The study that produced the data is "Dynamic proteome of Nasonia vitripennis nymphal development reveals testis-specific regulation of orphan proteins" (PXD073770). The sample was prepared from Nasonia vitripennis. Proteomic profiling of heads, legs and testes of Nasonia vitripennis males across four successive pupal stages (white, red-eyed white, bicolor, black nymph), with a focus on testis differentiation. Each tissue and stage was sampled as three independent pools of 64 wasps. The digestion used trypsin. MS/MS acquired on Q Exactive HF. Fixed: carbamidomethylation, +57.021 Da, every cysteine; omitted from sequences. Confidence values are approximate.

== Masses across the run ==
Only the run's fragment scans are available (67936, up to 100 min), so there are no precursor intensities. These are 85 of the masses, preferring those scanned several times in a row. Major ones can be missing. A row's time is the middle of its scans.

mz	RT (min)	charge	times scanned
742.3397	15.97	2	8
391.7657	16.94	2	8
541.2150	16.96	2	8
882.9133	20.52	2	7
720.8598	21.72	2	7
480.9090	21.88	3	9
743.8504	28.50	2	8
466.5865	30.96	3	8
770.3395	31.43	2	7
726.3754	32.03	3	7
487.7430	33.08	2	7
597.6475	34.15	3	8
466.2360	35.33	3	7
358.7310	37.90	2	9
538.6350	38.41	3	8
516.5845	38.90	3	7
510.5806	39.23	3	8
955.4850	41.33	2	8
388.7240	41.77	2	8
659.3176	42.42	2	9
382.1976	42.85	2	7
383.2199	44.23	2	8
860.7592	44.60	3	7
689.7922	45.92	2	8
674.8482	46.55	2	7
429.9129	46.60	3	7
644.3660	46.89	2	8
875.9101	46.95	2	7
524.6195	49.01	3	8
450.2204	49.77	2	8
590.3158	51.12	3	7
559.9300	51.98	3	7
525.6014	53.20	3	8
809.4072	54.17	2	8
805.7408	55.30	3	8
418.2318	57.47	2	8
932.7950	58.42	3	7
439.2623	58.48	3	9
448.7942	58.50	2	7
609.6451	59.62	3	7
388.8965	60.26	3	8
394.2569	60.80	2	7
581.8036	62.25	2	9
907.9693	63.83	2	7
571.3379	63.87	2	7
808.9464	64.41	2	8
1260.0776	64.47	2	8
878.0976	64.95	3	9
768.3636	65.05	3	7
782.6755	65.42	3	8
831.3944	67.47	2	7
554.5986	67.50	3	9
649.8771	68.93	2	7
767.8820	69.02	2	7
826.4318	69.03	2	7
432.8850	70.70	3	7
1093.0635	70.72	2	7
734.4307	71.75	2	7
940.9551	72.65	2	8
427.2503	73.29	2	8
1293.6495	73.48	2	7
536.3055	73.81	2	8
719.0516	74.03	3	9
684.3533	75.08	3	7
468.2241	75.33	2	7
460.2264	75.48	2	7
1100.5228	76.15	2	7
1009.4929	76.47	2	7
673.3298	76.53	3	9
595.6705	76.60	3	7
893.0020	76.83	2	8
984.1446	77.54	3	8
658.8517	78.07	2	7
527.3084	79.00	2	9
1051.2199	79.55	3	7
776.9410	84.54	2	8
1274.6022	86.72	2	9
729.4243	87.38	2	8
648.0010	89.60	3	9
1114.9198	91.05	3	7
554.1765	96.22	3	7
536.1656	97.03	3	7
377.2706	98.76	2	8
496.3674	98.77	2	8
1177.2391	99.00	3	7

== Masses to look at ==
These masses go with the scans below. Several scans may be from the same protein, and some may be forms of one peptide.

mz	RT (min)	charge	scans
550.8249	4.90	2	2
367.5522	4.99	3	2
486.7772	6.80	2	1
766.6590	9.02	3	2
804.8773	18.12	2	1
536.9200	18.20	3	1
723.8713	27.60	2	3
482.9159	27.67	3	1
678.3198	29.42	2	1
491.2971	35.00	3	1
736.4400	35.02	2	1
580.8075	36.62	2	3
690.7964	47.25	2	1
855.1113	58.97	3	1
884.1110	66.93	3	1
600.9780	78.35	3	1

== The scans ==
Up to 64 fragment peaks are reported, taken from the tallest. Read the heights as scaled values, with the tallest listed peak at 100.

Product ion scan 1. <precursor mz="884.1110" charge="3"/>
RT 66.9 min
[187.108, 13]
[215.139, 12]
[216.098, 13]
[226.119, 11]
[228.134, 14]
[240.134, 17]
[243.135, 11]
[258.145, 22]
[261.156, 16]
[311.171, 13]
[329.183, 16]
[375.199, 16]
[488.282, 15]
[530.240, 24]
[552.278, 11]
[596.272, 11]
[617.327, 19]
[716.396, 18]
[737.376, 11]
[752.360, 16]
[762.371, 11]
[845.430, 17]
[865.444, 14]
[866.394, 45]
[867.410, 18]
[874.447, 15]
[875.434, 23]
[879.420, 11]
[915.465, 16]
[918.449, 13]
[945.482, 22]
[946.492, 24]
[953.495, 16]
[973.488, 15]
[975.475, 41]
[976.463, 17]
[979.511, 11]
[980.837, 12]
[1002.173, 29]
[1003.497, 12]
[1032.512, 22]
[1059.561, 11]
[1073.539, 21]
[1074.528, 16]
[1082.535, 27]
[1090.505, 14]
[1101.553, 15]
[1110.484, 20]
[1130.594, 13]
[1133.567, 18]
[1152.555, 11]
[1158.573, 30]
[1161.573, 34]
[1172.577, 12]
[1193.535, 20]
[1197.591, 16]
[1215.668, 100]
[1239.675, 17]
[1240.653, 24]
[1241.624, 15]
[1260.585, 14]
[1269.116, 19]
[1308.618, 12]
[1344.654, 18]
Peak labels: y2 (261.156), y3 (375.199), y4 (488.282), y5 (617.327), y6 (716.396), y7 (845.430), y8 (973.488), y9 (1101.553), y10 (1158.573), y11 (1344.654), y15²⁺ (918.449), y16²⁺ (975.475), y18²⁺ (1082.535), y20²⁺ (1161.573), y23²⁺ (1269.116), b3 (258.145), b4 (329.183), y18-H2O²⁺ (1073.539), y20-H2O²⁺ (1152.555), b3-H2O (240.134), b4-H2O (311.171), internal GSA (216.098)
Proposed sequence: IGSAGTTINTFDKWGQQEVELNNK
Match confidence: confident, 99%
Source protein: Cysteine--tRNA ligase, cytoplasmic (100117013, A0A7M7G7S0)

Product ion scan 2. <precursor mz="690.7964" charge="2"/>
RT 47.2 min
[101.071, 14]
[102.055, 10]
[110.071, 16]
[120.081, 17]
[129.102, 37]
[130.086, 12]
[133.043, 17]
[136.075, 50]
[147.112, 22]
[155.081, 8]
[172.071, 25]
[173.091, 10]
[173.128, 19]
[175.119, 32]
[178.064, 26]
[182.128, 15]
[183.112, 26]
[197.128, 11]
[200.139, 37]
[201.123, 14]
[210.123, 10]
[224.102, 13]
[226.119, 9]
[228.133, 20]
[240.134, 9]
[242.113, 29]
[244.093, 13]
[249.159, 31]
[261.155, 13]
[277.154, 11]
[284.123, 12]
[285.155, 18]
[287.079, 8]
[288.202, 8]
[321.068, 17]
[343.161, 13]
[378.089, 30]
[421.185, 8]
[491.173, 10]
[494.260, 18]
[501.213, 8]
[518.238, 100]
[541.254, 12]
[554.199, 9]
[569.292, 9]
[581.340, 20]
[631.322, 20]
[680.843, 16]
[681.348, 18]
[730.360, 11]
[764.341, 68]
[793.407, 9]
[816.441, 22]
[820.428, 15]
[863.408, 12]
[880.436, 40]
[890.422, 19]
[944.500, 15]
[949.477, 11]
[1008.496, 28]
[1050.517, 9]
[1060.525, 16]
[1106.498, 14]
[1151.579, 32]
Peak labels: y1 (147.112), y2 (261.155), y3 (421.185), y4 (518.238), y5 (631.322), y7 (890.422), y9 (1060.525), b2 (321.068), b3 (378.089), b4 (491.173), y1-H2O (129.102), y1-NH3 (130.086), y4-NH3 (501.213), a1 (133.043)
Proposed sequence: CCGLCVLPCNK
Match confidence: confident, 99%
Source protein: Synaptosomal-associated protein (A0A7M7H3W6)

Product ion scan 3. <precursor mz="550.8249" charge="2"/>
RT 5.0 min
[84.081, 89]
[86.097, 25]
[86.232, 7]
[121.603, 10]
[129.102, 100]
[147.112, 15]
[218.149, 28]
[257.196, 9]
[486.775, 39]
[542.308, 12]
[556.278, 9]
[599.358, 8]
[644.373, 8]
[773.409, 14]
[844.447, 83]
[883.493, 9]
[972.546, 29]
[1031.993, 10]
Peak labels: y1 (147.112), y2 (218.149), y8 (644.373), y9 (773.409), y10 (844.447), y11 (972.546), y11²⁺ (486.775), b2 (257.196), b10 (883.493), y1-H2O (129.102), precursor-NH3²⁺ (542.308), imm K-NH3 (84.081)
Proposed sequence: KKAEAAAAAAAK
Match confidence: confident, 99%
Source protein: Cysteine--tRNA ligase, cytoplasmic (100117013, A0A7M7G7S0)

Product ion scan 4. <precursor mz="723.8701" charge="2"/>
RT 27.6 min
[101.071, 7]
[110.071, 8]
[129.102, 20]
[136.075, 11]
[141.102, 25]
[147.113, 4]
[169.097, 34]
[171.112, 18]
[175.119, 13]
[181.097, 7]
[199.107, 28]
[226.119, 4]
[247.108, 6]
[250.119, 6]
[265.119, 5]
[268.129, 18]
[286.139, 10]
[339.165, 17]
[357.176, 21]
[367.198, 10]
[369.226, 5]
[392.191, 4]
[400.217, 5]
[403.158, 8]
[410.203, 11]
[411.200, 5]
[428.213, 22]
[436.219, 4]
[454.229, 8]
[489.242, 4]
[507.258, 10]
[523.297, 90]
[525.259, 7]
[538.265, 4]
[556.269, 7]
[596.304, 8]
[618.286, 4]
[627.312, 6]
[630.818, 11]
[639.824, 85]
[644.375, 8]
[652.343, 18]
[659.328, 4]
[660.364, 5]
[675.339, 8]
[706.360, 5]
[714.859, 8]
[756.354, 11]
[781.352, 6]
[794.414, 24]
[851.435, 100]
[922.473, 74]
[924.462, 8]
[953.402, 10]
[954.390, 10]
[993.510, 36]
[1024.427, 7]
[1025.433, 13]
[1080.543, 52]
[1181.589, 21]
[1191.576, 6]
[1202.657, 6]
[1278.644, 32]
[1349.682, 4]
Peak labels: y1 (175.119), y3 (369.226), y5 (523.297), y6 (652.343), y8 (794.414), y9 (851.435), y10 (922.473), y11 (993.510), y12 (1080.543), y13 (1181.589), y14 (1278.644), y14²⁺ (639.824), y15 (1349.682), y15²⁺ (675.339), b2 (169.097), b4 (367.198), b5 (454.229), b7 (596.304), y14-H2O²⁺ (630.818), b5-H2O (436.219), b6-H2O (507.258), a2 (141.102), precursor-H2O²⁺ (714.859), internal PT-CO (171.112), internal PT-H2O (181.097), internal PT (199.107), internal PTS-H2O (268.129), internal PTS (286.139), internal APTS (357.176), internal PTSAA (428.213)
Proposed sequence: PAPTSAAGAAEPGPPR
Match confidence: confident, 99%
Source protein: Synaptosomal-associated protein (A0A7M7H3W6)

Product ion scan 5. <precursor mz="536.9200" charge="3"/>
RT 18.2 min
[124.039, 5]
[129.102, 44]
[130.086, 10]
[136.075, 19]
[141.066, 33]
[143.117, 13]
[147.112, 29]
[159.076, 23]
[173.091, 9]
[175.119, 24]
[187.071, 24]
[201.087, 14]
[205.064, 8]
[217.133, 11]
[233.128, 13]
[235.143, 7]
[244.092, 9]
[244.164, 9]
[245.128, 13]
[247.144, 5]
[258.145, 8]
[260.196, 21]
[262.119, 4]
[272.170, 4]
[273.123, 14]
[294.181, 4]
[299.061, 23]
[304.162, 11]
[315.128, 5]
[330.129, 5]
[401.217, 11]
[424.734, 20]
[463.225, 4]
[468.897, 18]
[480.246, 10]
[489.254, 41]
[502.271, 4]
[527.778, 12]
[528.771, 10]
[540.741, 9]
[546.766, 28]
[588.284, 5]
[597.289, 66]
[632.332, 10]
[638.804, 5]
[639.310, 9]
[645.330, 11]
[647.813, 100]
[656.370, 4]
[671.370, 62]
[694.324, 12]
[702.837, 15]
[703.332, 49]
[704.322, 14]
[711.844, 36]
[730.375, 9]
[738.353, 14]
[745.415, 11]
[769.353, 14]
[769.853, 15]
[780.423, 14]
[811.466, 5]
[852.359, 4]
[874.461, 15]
Peak labels: y1 (175.119), y7²⁺ (424.734), y8²⁺ (489.254), y9²⁺ (546.766), y10²⁺ (597.289), y11²⁺ (647.813), y12²⁺ (711.844), y13²⁺ (769.353), b2 (187.071), b3 (315.128), y4-NH3 (502.271), y8-H2O²⁺ (480.246), y10-H2O²⁺ (588.284), y11-H2O²⁺ (638.804), y12-H2O²⁺ (702.837), y12-NH3²⁺ (703.332), a2 (159.076), internal DQ (244.092), y13²⁺ 13C (769.853)
Proposed sequence: ADQTTDESLESTRR
Match confidence: confident, 99%
Source protein: Synaptosomal-associated protein (A0A7M7H3W6)

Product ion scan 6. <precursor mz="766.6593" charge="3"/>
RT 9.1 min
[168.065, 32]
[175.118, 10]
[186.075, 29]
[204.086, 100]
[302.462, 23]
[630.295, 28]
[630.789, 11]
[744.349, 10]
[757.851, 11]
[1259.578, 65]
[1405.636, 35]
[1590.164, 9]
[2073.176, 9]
Peak labels: none made
Proposed sequence: no confident match

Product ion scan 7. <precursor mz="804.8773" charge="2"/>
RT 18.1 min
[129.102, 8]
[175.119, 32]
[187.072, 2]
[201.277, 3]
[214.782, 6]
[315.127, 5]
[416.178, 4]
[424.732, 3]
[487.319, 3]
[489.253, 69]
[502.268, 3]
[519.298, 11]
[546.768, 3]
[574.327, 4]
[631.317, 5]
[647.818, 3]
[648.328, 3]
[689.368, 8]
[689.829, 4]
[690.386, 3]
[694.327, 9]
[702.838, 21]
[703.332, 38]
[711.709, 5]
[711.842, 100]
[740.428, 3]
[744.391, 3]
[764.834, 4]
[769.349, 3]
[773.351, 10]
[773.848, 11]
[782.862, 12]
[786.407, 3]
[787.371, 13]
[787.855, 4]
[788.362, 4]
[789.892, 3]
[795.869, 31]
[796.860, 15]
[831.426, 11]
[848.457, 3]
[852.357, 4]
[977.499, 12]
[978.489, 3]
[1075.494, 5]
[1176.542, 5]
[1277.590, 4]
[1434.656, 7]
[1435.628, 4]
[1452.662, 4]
The same neutral mass as scan 5, at another charge and at about the same time. Shared peaks include scan 5's b3, y1, y7²⁺, y8²⁺, y9²⁺, y11²⁺, y12²⁺ and y13²⁺.
Peak labels: y1 (175.119), y4 (519.298), y7 (848.457), y7²⁺ (424.732), y8 (977.499), y8²⁺ (489.253), y9²⁺ (546.768), y11²⁺ (647.818), y12²⁺ (711.842), y13²⁺ (769.349), b2 (187.072), b3 (315.127), b4 (416.178), y4-NH3 (502.268), y5-NH3 (631.317), y6-NH3 (744.391), y7-NH3 (831.426), y9-NH3 (1075.494), y10-NH3 (1176.542), y11-NH3 (1277.590), y12-H2O²⁺ (702.838), y12-NH3²⁺ (703.332), precursor-H2O²⁺ (795.869)
Proposed sequence: ADQTTDESLESTRR
Match confidence: confident, 99%
Source protein: Synaptosomal-associated protein (A0A7M7H3W6)

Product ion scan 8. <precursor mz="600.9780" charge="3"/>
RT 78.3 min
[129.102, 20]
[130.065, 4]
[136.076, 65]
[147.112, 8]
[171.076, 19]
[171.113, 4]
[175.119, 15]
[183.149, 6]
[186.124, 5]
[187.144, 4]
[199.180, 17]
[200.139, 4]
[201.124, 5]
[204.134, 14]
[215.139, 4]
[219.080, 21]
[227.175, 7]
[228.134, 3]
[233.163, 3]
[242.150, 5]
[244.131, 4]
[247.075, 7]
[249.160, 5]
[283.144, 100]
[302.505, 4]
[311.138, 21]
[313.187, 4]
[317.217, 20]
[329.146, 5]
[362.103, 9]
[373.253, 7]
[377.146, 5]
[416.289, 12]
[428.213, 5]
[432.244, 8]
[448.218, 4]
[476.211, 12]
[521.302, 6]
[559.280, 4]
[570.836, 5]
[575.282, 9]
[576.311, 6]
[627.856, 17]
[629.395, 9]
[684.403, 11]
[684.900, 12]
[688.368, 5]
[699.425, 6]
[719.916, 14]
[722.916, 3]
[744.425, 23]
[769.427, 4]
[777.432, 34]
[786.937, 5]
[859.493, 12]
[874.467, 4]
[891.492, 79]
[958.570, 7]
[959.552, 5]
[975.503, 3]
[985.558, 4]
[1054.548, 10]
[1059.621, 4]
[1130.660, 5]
Peak labels: y1 (175.119), y6 (699.425), y8²⁺ (521.302), y9²⁺ (570.836), y10²⁺ (627.856), y11²⁺ (684.403), y12²⁺ (719.916), y13²⁺ (777.432), b2 (247.075), b3 (362.103), y3-H2O²⁺ (186.124), a2 (219.080), y11²⁺ 13C (684.900)
Proposed sequence: DMDALNVWRPNVLTR selected as M+1
Match confidence: confident, 99%
Source protein: Cysteine--tRNA ligase, cytoplasmic (100117013, A0A7M7G7S0)

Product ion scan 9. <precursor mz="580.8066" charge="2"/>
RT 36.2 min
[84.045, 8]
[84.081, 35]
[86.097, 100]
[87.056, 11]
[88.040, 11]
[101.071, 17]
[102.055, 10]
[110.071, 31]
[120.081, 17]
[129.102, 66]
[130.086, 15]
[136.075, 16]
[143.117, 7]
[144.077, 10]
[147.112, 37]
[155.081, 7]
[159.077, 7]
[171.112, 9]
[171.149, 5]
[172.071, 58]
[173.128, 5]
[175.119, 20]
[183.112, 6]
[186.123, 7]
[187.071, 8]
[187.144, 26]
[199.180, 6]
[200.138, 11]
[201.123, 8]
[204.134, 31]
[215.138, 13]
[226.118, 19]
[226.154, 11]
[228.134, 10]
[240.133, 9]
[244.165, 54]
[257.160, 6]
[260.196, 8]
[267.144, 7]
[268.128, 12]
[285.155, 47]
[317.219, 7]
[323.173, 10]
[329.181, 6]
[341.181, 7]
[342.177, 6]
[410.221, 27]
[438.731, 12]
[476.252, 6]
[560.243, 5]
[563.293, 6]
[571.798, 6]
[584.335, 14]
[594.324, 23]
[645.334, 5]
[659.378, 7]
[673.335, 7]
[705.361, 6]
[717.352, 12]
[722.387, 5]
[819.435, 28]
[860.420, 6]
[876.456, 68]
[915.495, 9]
Peak labels: y1 (147.112), y2 (204.134), y3 (317.219), y6 (594.324), y7 (722.387), y8 (819.435), y8²⁺ (410.221), y9 (876.456), y9²⁺ (438.731), b2 (172.071), b3 (285.155), b4 (342.177), y1-H2O (129.102), y1-NH3 (130.086), y2-H2O (186.123), y7-NH3 (705.361), b3-H2O (267.144), b3-NH3 (268.128), a1 (87.056), a2 (144.077), a3 (257.160), precursor-H2O²⁺ (571.798), internal GL-CO (143.117), internal GP (155.081), internal GL (171.112), internal PQ (226.118), internal GLG (228.134), imm Q-NH3 (84.045), imm K-NH3 (84.081), imm L/I (86.097), imm Q (101.071), imm Y (136.075)
Proposed sequence: NGLGPQGGYIGK
Match confidence: confident, 99%
Source protein: Synaptosomal-associated protein (A0A7M7H3W6)
Probable co-eluting peptide: TLNFVPKDPK/2 at m/z 579.83, with b2 (215.138), y2 (244.165), b3 (329.181), b4 (476.252), y5 (584.335), b8 (915.495)

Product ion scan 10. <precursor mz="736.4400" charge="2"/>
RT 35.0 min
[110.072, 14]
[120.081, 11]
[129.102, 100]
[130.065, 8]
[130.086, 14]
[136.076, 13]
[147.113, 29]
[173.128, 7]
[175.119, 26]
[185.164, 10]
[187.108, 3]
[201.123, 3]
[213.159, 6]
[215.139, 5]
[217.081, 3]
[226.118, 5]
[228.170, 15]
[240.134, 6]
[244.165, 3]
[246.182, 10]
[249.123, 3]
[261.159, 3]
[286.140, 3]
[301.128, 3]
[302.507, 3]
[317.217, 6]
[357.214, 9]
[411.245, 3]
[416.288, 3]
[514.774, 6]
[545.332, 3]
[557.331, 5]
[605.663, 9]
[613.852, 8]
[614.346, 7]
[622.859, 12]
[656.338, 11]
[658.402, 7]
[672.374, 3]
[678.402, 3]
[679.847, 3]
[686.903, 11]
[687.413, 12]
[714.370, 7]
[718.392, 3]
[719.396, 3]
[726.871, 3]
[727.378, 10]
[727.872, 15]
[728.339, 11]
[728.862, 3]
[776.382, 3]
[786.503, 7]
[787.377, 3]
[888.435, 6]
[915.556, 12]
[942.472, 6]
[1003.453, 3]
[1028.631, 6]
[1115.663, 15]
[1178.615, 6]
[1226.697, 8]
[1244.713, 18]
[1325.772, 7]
Peak labels: y1 (147.113), y2 (246.182), y3 (317.217), y4 (416.288), y5 (545.332), y6 (658.402), y7 (786.503), y8 (915.556), y9 (1028.631), y10 (1115.663), y11 (1244.713), y11²⁺ (622.859), y12²⁺ (686.903), b2 (228.170), b3 (357.214), b5 (557.331), b11 (1226.697), b11²⁺ (613.852), b12 (1325.772), y1-H2O (129.102), y1-NH3 (130.086), y11-NH3²⁺ (614.346), y12-NH3²⁺ (678.402)
Proposed sequence: VKESIEKLEVAVK
Match confidence: confident, 99%
Source protein: Cysteine--tRNA ligase, cytoplasmic (100117013, A0A7M7G7S0)

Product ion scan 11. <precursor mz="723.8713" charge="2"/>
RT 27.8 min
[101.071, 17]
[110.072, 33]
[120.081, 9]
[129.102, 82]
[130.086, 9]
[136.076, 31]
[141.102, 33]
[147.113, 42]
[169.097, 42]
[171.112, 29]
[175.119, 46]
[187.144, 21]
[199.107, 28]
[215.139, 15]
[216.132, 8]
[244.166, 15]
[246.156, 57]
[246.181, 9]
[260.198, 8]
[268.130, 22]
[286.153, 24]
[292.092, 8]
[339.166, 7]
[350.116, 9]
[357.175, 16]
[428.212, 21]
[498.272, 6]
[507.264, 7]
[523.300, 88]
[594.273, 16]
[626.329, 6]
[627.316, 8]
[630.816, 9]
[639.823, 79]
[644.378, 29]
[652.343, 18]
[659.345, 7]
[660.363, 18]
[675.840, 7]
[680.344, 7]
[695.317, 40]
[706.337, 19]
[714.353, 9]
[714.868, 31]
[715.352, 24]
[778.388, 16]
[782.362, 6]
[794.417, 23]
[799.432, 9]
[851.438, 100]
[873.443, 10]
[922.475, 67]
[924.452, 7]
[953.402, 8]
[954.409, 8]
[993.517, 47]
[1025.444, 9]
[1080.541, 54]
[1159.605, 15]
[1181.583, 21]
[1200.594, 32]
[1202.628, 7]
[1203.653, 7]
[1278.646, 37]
The same precursor as scan 4 and at about the same time. Shared peaks include that scan's y8, y9, y10, y11, y12, y13, y14 and y14²⁺.
Peak labels: y1 (175.119), y5 (523.300), y6 (652.343), y8 (794.417), y9 (851.438), y10 (922.475), y11 (993.517), y12 (1080.541), y13 (1181.583), y14 (1278.646), y14²⁺ (639.823), b2 (169.097), b11 (924.452), y14-H2O²⁺ (630.816), b6-H2O (507.264), a2 (141.102), precursor-H2O²⁺ (714.868), precursor-NH3²⁺ (715.352), internal PT-CO (171.112), internal PT (199.107), internal APTS (357.175), internal PTSAA (428.212)
Proposed sequence: PAPTSAAGAAEPGPPR
Match confidence: confident, 99%
Source protein: Synaptosomal-associated protein (A0A7M7H3W6)

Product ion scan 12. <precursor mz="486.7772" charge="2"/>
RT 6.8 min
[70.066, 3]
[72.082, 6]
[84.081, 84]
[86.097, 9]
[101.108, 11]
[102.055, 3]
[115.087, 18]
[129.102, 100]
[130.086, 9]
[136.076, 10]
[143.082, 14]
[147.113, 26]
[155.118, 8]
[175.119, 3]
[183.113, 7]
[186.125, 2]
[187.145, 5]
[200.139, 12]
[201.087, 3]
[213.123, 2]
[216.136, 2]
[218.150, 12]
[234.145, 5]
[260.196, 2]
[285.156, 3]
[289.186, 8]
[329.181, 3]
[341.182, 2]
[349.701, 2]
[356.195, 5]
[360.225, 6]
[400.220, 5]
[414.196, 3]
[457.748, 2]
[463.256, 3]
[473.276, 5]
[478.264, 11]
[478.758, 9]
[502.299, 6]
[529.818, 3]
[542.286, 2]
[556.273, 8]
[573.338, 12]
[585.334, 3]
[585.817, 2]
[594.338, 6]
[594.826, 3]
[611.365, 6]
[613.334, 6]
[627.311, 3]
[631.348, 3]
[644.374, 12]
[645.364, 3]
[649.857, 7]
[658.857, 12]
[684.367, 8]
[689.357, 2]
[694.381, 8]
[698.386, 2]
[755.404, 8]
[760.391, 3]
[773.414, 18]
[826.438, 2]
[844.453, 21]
Against scan 3, the neutral mass is about 128.10 Da lighter. Shared peaks include scan 3's y1, y2, y8, y9 and y10. Moved by the same mass: scan 3's b10 to 755.404 (b9 here).
Peak labels: y1 (147.113), y2 (218.150), y3 (289.186), y4 (360.225), y5²⁺ (216.136), y6 (502.299), y7 (573.338), y8 (644.374), y9 (773.414), y10 (844.453), b2 (200.139), b3 (329.181), b4 (400.220), b6 (542.286), b7 (613.334), b8 (684.367), b9 (755.404), b10 (826.438), y1-H2O (129.102), y1-NH3 (130.086), b2-NH3 (183.113), a1 (101.108), a7 (585.334), precursor-NH3²⁺ (478.264), internal AAAA (285.156), imm K-NH3 (84.081), imm E (102.055)
Proposed sequence: KAEAAAAAAAK
Match confidence: confident, 99%
Source protein: Cysteine--tRNA ligase, cytoplasmic (100117013, A0A7M7G7S0)

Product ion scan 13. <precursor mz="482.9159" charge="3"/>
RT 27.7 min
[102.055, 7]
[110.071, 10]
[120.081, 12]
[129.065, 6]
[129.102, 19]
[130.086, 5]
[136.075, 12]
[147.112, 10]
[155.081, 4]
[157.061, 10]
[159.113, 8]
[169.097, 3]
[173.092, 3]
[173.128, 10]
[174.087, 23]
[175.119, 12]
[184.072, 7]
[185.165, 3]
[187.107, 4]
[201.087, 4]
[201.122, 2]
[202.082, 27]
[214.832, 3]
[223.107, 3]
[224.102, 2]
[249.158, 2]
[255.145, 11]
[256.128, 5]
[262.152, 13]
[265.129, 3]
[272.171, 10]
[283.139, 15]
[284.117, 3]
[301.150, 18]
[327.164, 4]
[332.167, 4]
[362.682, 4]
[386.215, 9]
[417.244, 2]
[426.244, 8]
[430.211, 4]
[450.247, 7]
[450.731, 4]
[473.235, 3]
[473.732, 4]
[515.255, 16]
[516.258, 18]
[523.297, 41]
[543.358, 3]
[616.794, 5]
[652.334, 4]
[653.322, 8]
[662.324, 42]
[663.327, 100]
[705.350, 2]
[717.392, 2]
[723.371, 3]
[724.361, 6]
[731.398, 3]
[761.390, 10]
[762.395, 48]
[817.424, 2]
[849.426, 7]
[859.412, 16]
The same neutral mass as scan 4, at another charge and at about the same time. Shared peaks include scan 4's b2, y1, y5 and y6.
Peak labels: y1 (175.119), y2 (272.171), y4 (426.244), y5 (523.297), y5²⁺ (262.152), y6 (652.334), y7 (723.371), b2 (169.097), b8 (653.322), b9 (724.361), y2-NH3 (255.145), imm E (102.055)
Proposed sequence: PAPTSAAGAAEPGPPR
Match confidence: confident, 99%
Source protein: Synaptosomal-associated protein (A0A7M7H3W6)
Probable co-eluting peptide: NSVFENPR/2 at m/z 481.74, with b2 (202.082), b3 (301.150), y3 (386.215), y4 (515.255), y5 (662.324), y6 (761.390)

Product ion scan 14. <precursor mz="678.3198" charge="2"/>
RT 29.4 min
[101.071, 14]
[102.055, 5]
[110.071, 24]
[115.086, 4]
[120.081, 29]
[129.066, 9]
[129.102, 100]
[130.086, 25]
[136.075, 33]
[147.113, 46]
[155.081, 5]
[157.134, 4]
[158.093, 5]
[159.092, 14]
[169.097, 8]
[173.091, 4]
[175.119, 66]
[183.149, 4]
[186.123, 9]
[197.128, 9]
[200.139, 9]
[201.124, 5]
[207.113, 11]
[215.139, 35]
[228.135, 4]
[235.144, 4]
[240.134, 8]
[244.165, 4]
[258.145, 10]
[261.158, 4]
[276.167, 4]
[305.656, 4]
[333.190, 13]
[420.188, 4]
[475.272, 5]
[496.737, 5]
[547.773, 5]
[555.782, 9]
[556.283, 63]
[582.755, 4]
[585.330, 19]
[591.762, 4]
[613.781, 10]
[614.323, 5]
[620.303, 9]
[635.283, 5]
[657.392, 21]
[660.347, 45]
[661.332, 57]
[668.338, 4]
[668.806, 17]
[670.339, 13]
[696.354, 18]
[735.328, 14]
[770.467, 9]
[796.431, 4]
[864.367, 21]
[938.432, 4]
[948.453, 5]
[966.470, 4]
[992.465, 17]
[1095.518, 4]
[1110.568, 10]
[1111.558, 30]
Peak labels: y1 (147.113), y2 (333.190), y8 (992.465), y8²⁺ (496.737), y10²⁺ (613.781), b2 (129.066), b6 (620.303), b7 (735.328), b8 (864.367), y1-H2O (129.102), y1-NH3 (130.086), a2 (101.071), precursor-H2O²⁺ (668.806), imm E (102.055), imm F (120.081), imm W (159.092)
Proposed sequence: GASFKEDEGTWK selected as M+1
Match confidence: confident, 99%
Source protein: Synaptosomal-associated protein (A0A7M7H3W6)

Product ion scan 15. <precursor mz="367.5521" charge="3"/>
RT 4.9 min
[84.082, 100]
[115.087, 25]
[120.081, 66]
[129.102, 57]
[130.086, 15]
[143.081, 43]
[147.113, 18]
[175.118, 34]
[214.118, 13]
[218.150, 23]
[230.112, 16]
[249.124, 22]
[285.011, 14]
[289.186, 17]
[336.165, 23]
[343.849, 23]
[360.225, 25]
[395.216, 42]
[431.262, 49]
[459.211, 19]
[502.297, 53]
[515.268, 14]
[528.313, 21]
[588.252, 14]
Relative to scan 12, the neutral mass is about 128.09 Da heavier. The peaks in common include scan 12's y1, y2, y3, y4 and y6. Moved by the same mass: scan 12's b4 to 528.313 (b5 here).
Peak labels: y1 (147.113), y2 (218.150), y3 (289.186), y4 (360.225), y5 (431.262), y6 (502.297), b2²⁺ (129.102), b5 (528.313), y1-NH3 (130.086), internal AAA (214.118), imm K-NH3 (84.082)
Proposed sequence: KKAEAAAAAAAK
Match confidence: confident, 99%
Source protein: Cysteine--tRNA ligase, cytoplasmic (100117013, A0A7M7G7S0)

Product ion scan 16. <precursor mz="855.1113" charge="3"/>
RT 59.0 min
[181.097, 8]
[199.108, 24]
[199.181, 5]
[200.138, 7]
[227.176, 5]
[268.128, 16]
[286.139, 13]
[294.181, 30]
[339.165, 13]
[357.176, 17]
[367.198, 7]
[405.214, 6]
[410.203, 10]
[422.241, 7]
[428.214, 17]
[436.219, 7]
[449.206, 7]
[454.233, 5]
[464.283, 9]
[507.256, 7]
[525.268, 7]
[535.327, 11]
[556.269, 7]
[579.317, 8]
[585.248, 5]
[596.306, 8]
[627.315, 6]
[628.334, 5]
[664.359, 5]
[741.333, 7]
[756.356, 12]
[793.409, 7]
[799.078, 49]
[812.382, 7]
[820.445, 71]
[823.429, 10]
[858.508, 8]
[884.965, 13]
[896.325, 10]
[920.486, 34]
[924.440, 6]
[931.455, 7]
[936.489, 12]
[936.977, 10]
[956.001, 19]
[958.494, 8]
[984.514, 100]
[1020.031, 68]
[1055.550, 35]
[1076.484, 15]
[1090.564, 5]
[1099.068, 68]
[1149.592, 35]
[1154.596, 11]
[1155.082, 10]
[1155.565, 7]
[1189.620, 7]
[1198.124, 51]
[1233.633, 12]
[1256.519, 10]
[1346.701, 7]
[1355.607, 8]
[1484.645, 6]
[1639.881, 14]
Against scan 11, the neutral mass is about 1116.58 Da heavier. Recurring here: that scan's b11. Moved by the same mass, divided by the ion's charge: scan 11's y5 to 1639.881 (y14 here), y14²⁺ to 1198.124 (y23²⁺ here).
Peak labels: y2 (294.181), y3 (422.241), y4 (535.327), y5 (664.359), y14 (1639.881), y14²⁺ (820.445), y15²⁺ (884.965), y16²⁺ (920.486), y17²⁺ (956.001), y18²⁺ (984.514), y19²⁺ (1020.031), y20²⁺ (1055.550), y21²⁺ (1099.068), y22²⁺ (1149.592), y23²⁺ (1198.124), y23³⁺ (799.078), y24²⁺ (1233.633), b4 (367.198), b5 (454.233), b6 (525.268), b7 (596.306), b11 (924.440), y3-NH3 (405.214), y21-NH3²⁺ (1090.564), b5-H2O (436.219), b6-H2O (507.256), internal PT-H2O (181.097), internal PT (199.108), internal PTS-H2O (268.128), internal PTS (286.139), internal APTS (357.176), internal PTSAA (428.214)
Proposed sequence: PAPTSAAGAAEPGPPRTELQELQFK
Match confidence: confident, 99%
Source protein: Synaptosomal-associated protein (A0A7M7H3W6)

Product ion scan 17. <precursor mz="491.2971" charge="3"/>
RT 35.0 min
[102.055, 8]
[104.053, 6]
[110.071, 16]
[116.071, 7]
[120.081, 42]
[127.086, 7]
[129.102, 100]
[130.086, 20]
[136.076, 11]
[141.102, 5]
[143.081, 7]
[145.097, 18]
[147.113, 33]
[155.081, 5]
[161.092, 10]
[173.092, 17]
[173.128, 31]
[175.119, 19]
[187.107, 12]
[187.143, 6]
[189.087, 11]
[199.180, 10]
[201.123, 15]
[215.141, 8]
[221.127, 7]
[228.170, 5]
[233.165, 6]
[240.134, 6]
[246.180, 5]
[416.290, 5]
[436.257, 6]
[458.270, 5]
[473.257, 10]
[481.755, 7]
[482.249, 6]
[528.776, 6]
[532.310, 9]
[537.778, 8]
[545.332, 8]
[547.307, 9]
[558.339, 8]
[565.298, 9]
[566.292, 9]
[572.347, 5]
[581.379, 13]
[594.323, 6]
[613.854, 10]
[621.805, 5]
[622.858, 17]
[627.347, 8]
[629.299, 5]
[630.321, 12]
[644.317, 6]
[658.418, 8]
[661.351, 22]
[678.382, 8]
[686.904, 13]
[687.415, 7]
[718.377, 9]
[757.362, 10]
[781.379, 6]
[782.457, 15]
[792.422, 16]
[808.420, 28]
The same neutral mass as scan 10, at another charge and at about the same time. Shared peaks include that scan's b2, b11²⁺, y1, y2, y4, y5, y11²⁺ and y12²⁺.
Peak labels: y1 (147.113), y2 (246.180), y4 (416.290), y5 (545.332), y6 (658.418), y10²⁺ (558.339), y11²⁺ (622.858), y12²⁺ (686.904), b2 (228.170), b11²⁺ (613.854), y1-H2O (129.102), y1-NH3 (130.086), y12-NH3²⁺ (678.382), imm E (102.055)
Proposed sequence: VKESIEKLEVAVK
Match confidence: confident, 99%
Source protein: Cysteine--tRNA ligase, cytoplasmic (100117013, A0A7M7G7S0)

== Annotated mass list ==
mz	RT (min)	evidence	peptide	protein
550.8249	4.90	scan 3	KKAEAAAAAAAK	Cysteine--tRNA ligase, cytoplasmic (A0A7M7G7S0)
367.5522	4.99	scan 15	KKAEAAAAAAAK	Cysteine--tRNA ligase, cytoplasmic (A0A7M7G7S0)
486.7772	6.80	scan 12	KAEAAAAAAAK	Cysteine--tRNA ligase, cytoplasmic (A0A7M7G7S0)
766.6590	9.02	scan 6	no label	-
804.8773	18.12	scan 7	ADQTTDESLESTRR	Synaptosomal-associated protein (A0A7M7H3W6)
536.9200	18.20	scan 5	ADQTTDESLESTRR	Synaptosomal-associated protein (A0A7M7H3W6)
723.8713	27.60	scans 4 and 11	PAPTSAAGAAEPGPPR	Synaptosomal-associated protein (A0A7M7H3W6)
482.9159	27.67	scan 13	PAPTSAAGAAEPGPPR	Synaptosomal-associated protein (A0A7M7H3W6)
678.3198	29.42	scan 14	GASFKEDEGTWK selected as M+1	Synaptosomal-associated protein (A0A7M7H3W6)
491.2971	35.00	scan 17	VKESIEKLEVAVK	Cysteine--tRNA ligase, cytoplasmic (A0A7M7G7S0)
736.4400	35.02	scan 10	VKESIEKLEVAVK	Cysteine--tRNA ligase, cytoplasmic (A0A7M7G7S0)
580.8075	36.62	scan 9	NGLGPQGGYIGK	Synaptosomal-associated protein (A0A7M7H3W6)
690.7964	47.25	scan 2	CCGLCVLPCNK	Synaptosomal-associated protein (A0A7M7H3W6)
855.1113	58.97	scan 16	PAPTSAAGAAEPGPPRTELQELQFK	Synaptosomal-associated protein (A0A7M7H3W6)
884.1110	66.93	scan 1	IGSAGTTINTFDKWGQQEVELNNK	Cysteine--tRNA ligase, cytoplasmic (A0A7M7G7S0)
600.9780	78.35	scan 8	DMDALNVWRPNVLTR selected as M+1	Cysteine--tRNA ligase, cytoplasmic (A0A7M7G7S0)

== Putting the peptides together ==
- Scans 1, 3, 8, 10, 12, 15 and 17: 5 peptides of Cysteine--tRNA ligase, cytoplasmic (100117013, A0A7M7G7S0). These scans cover residues 150-162, 216-230, 463-486 and 657-668 of its 735 residues.
- Scans 2, 4, 5, 7, 9, 11, 13, 14 and 16: 6 peptides of Synaptosomal-associated protein (A0A7M7H3W6). These scans cover residues 2-40, 93-115 and 135-146 of its 214 residues.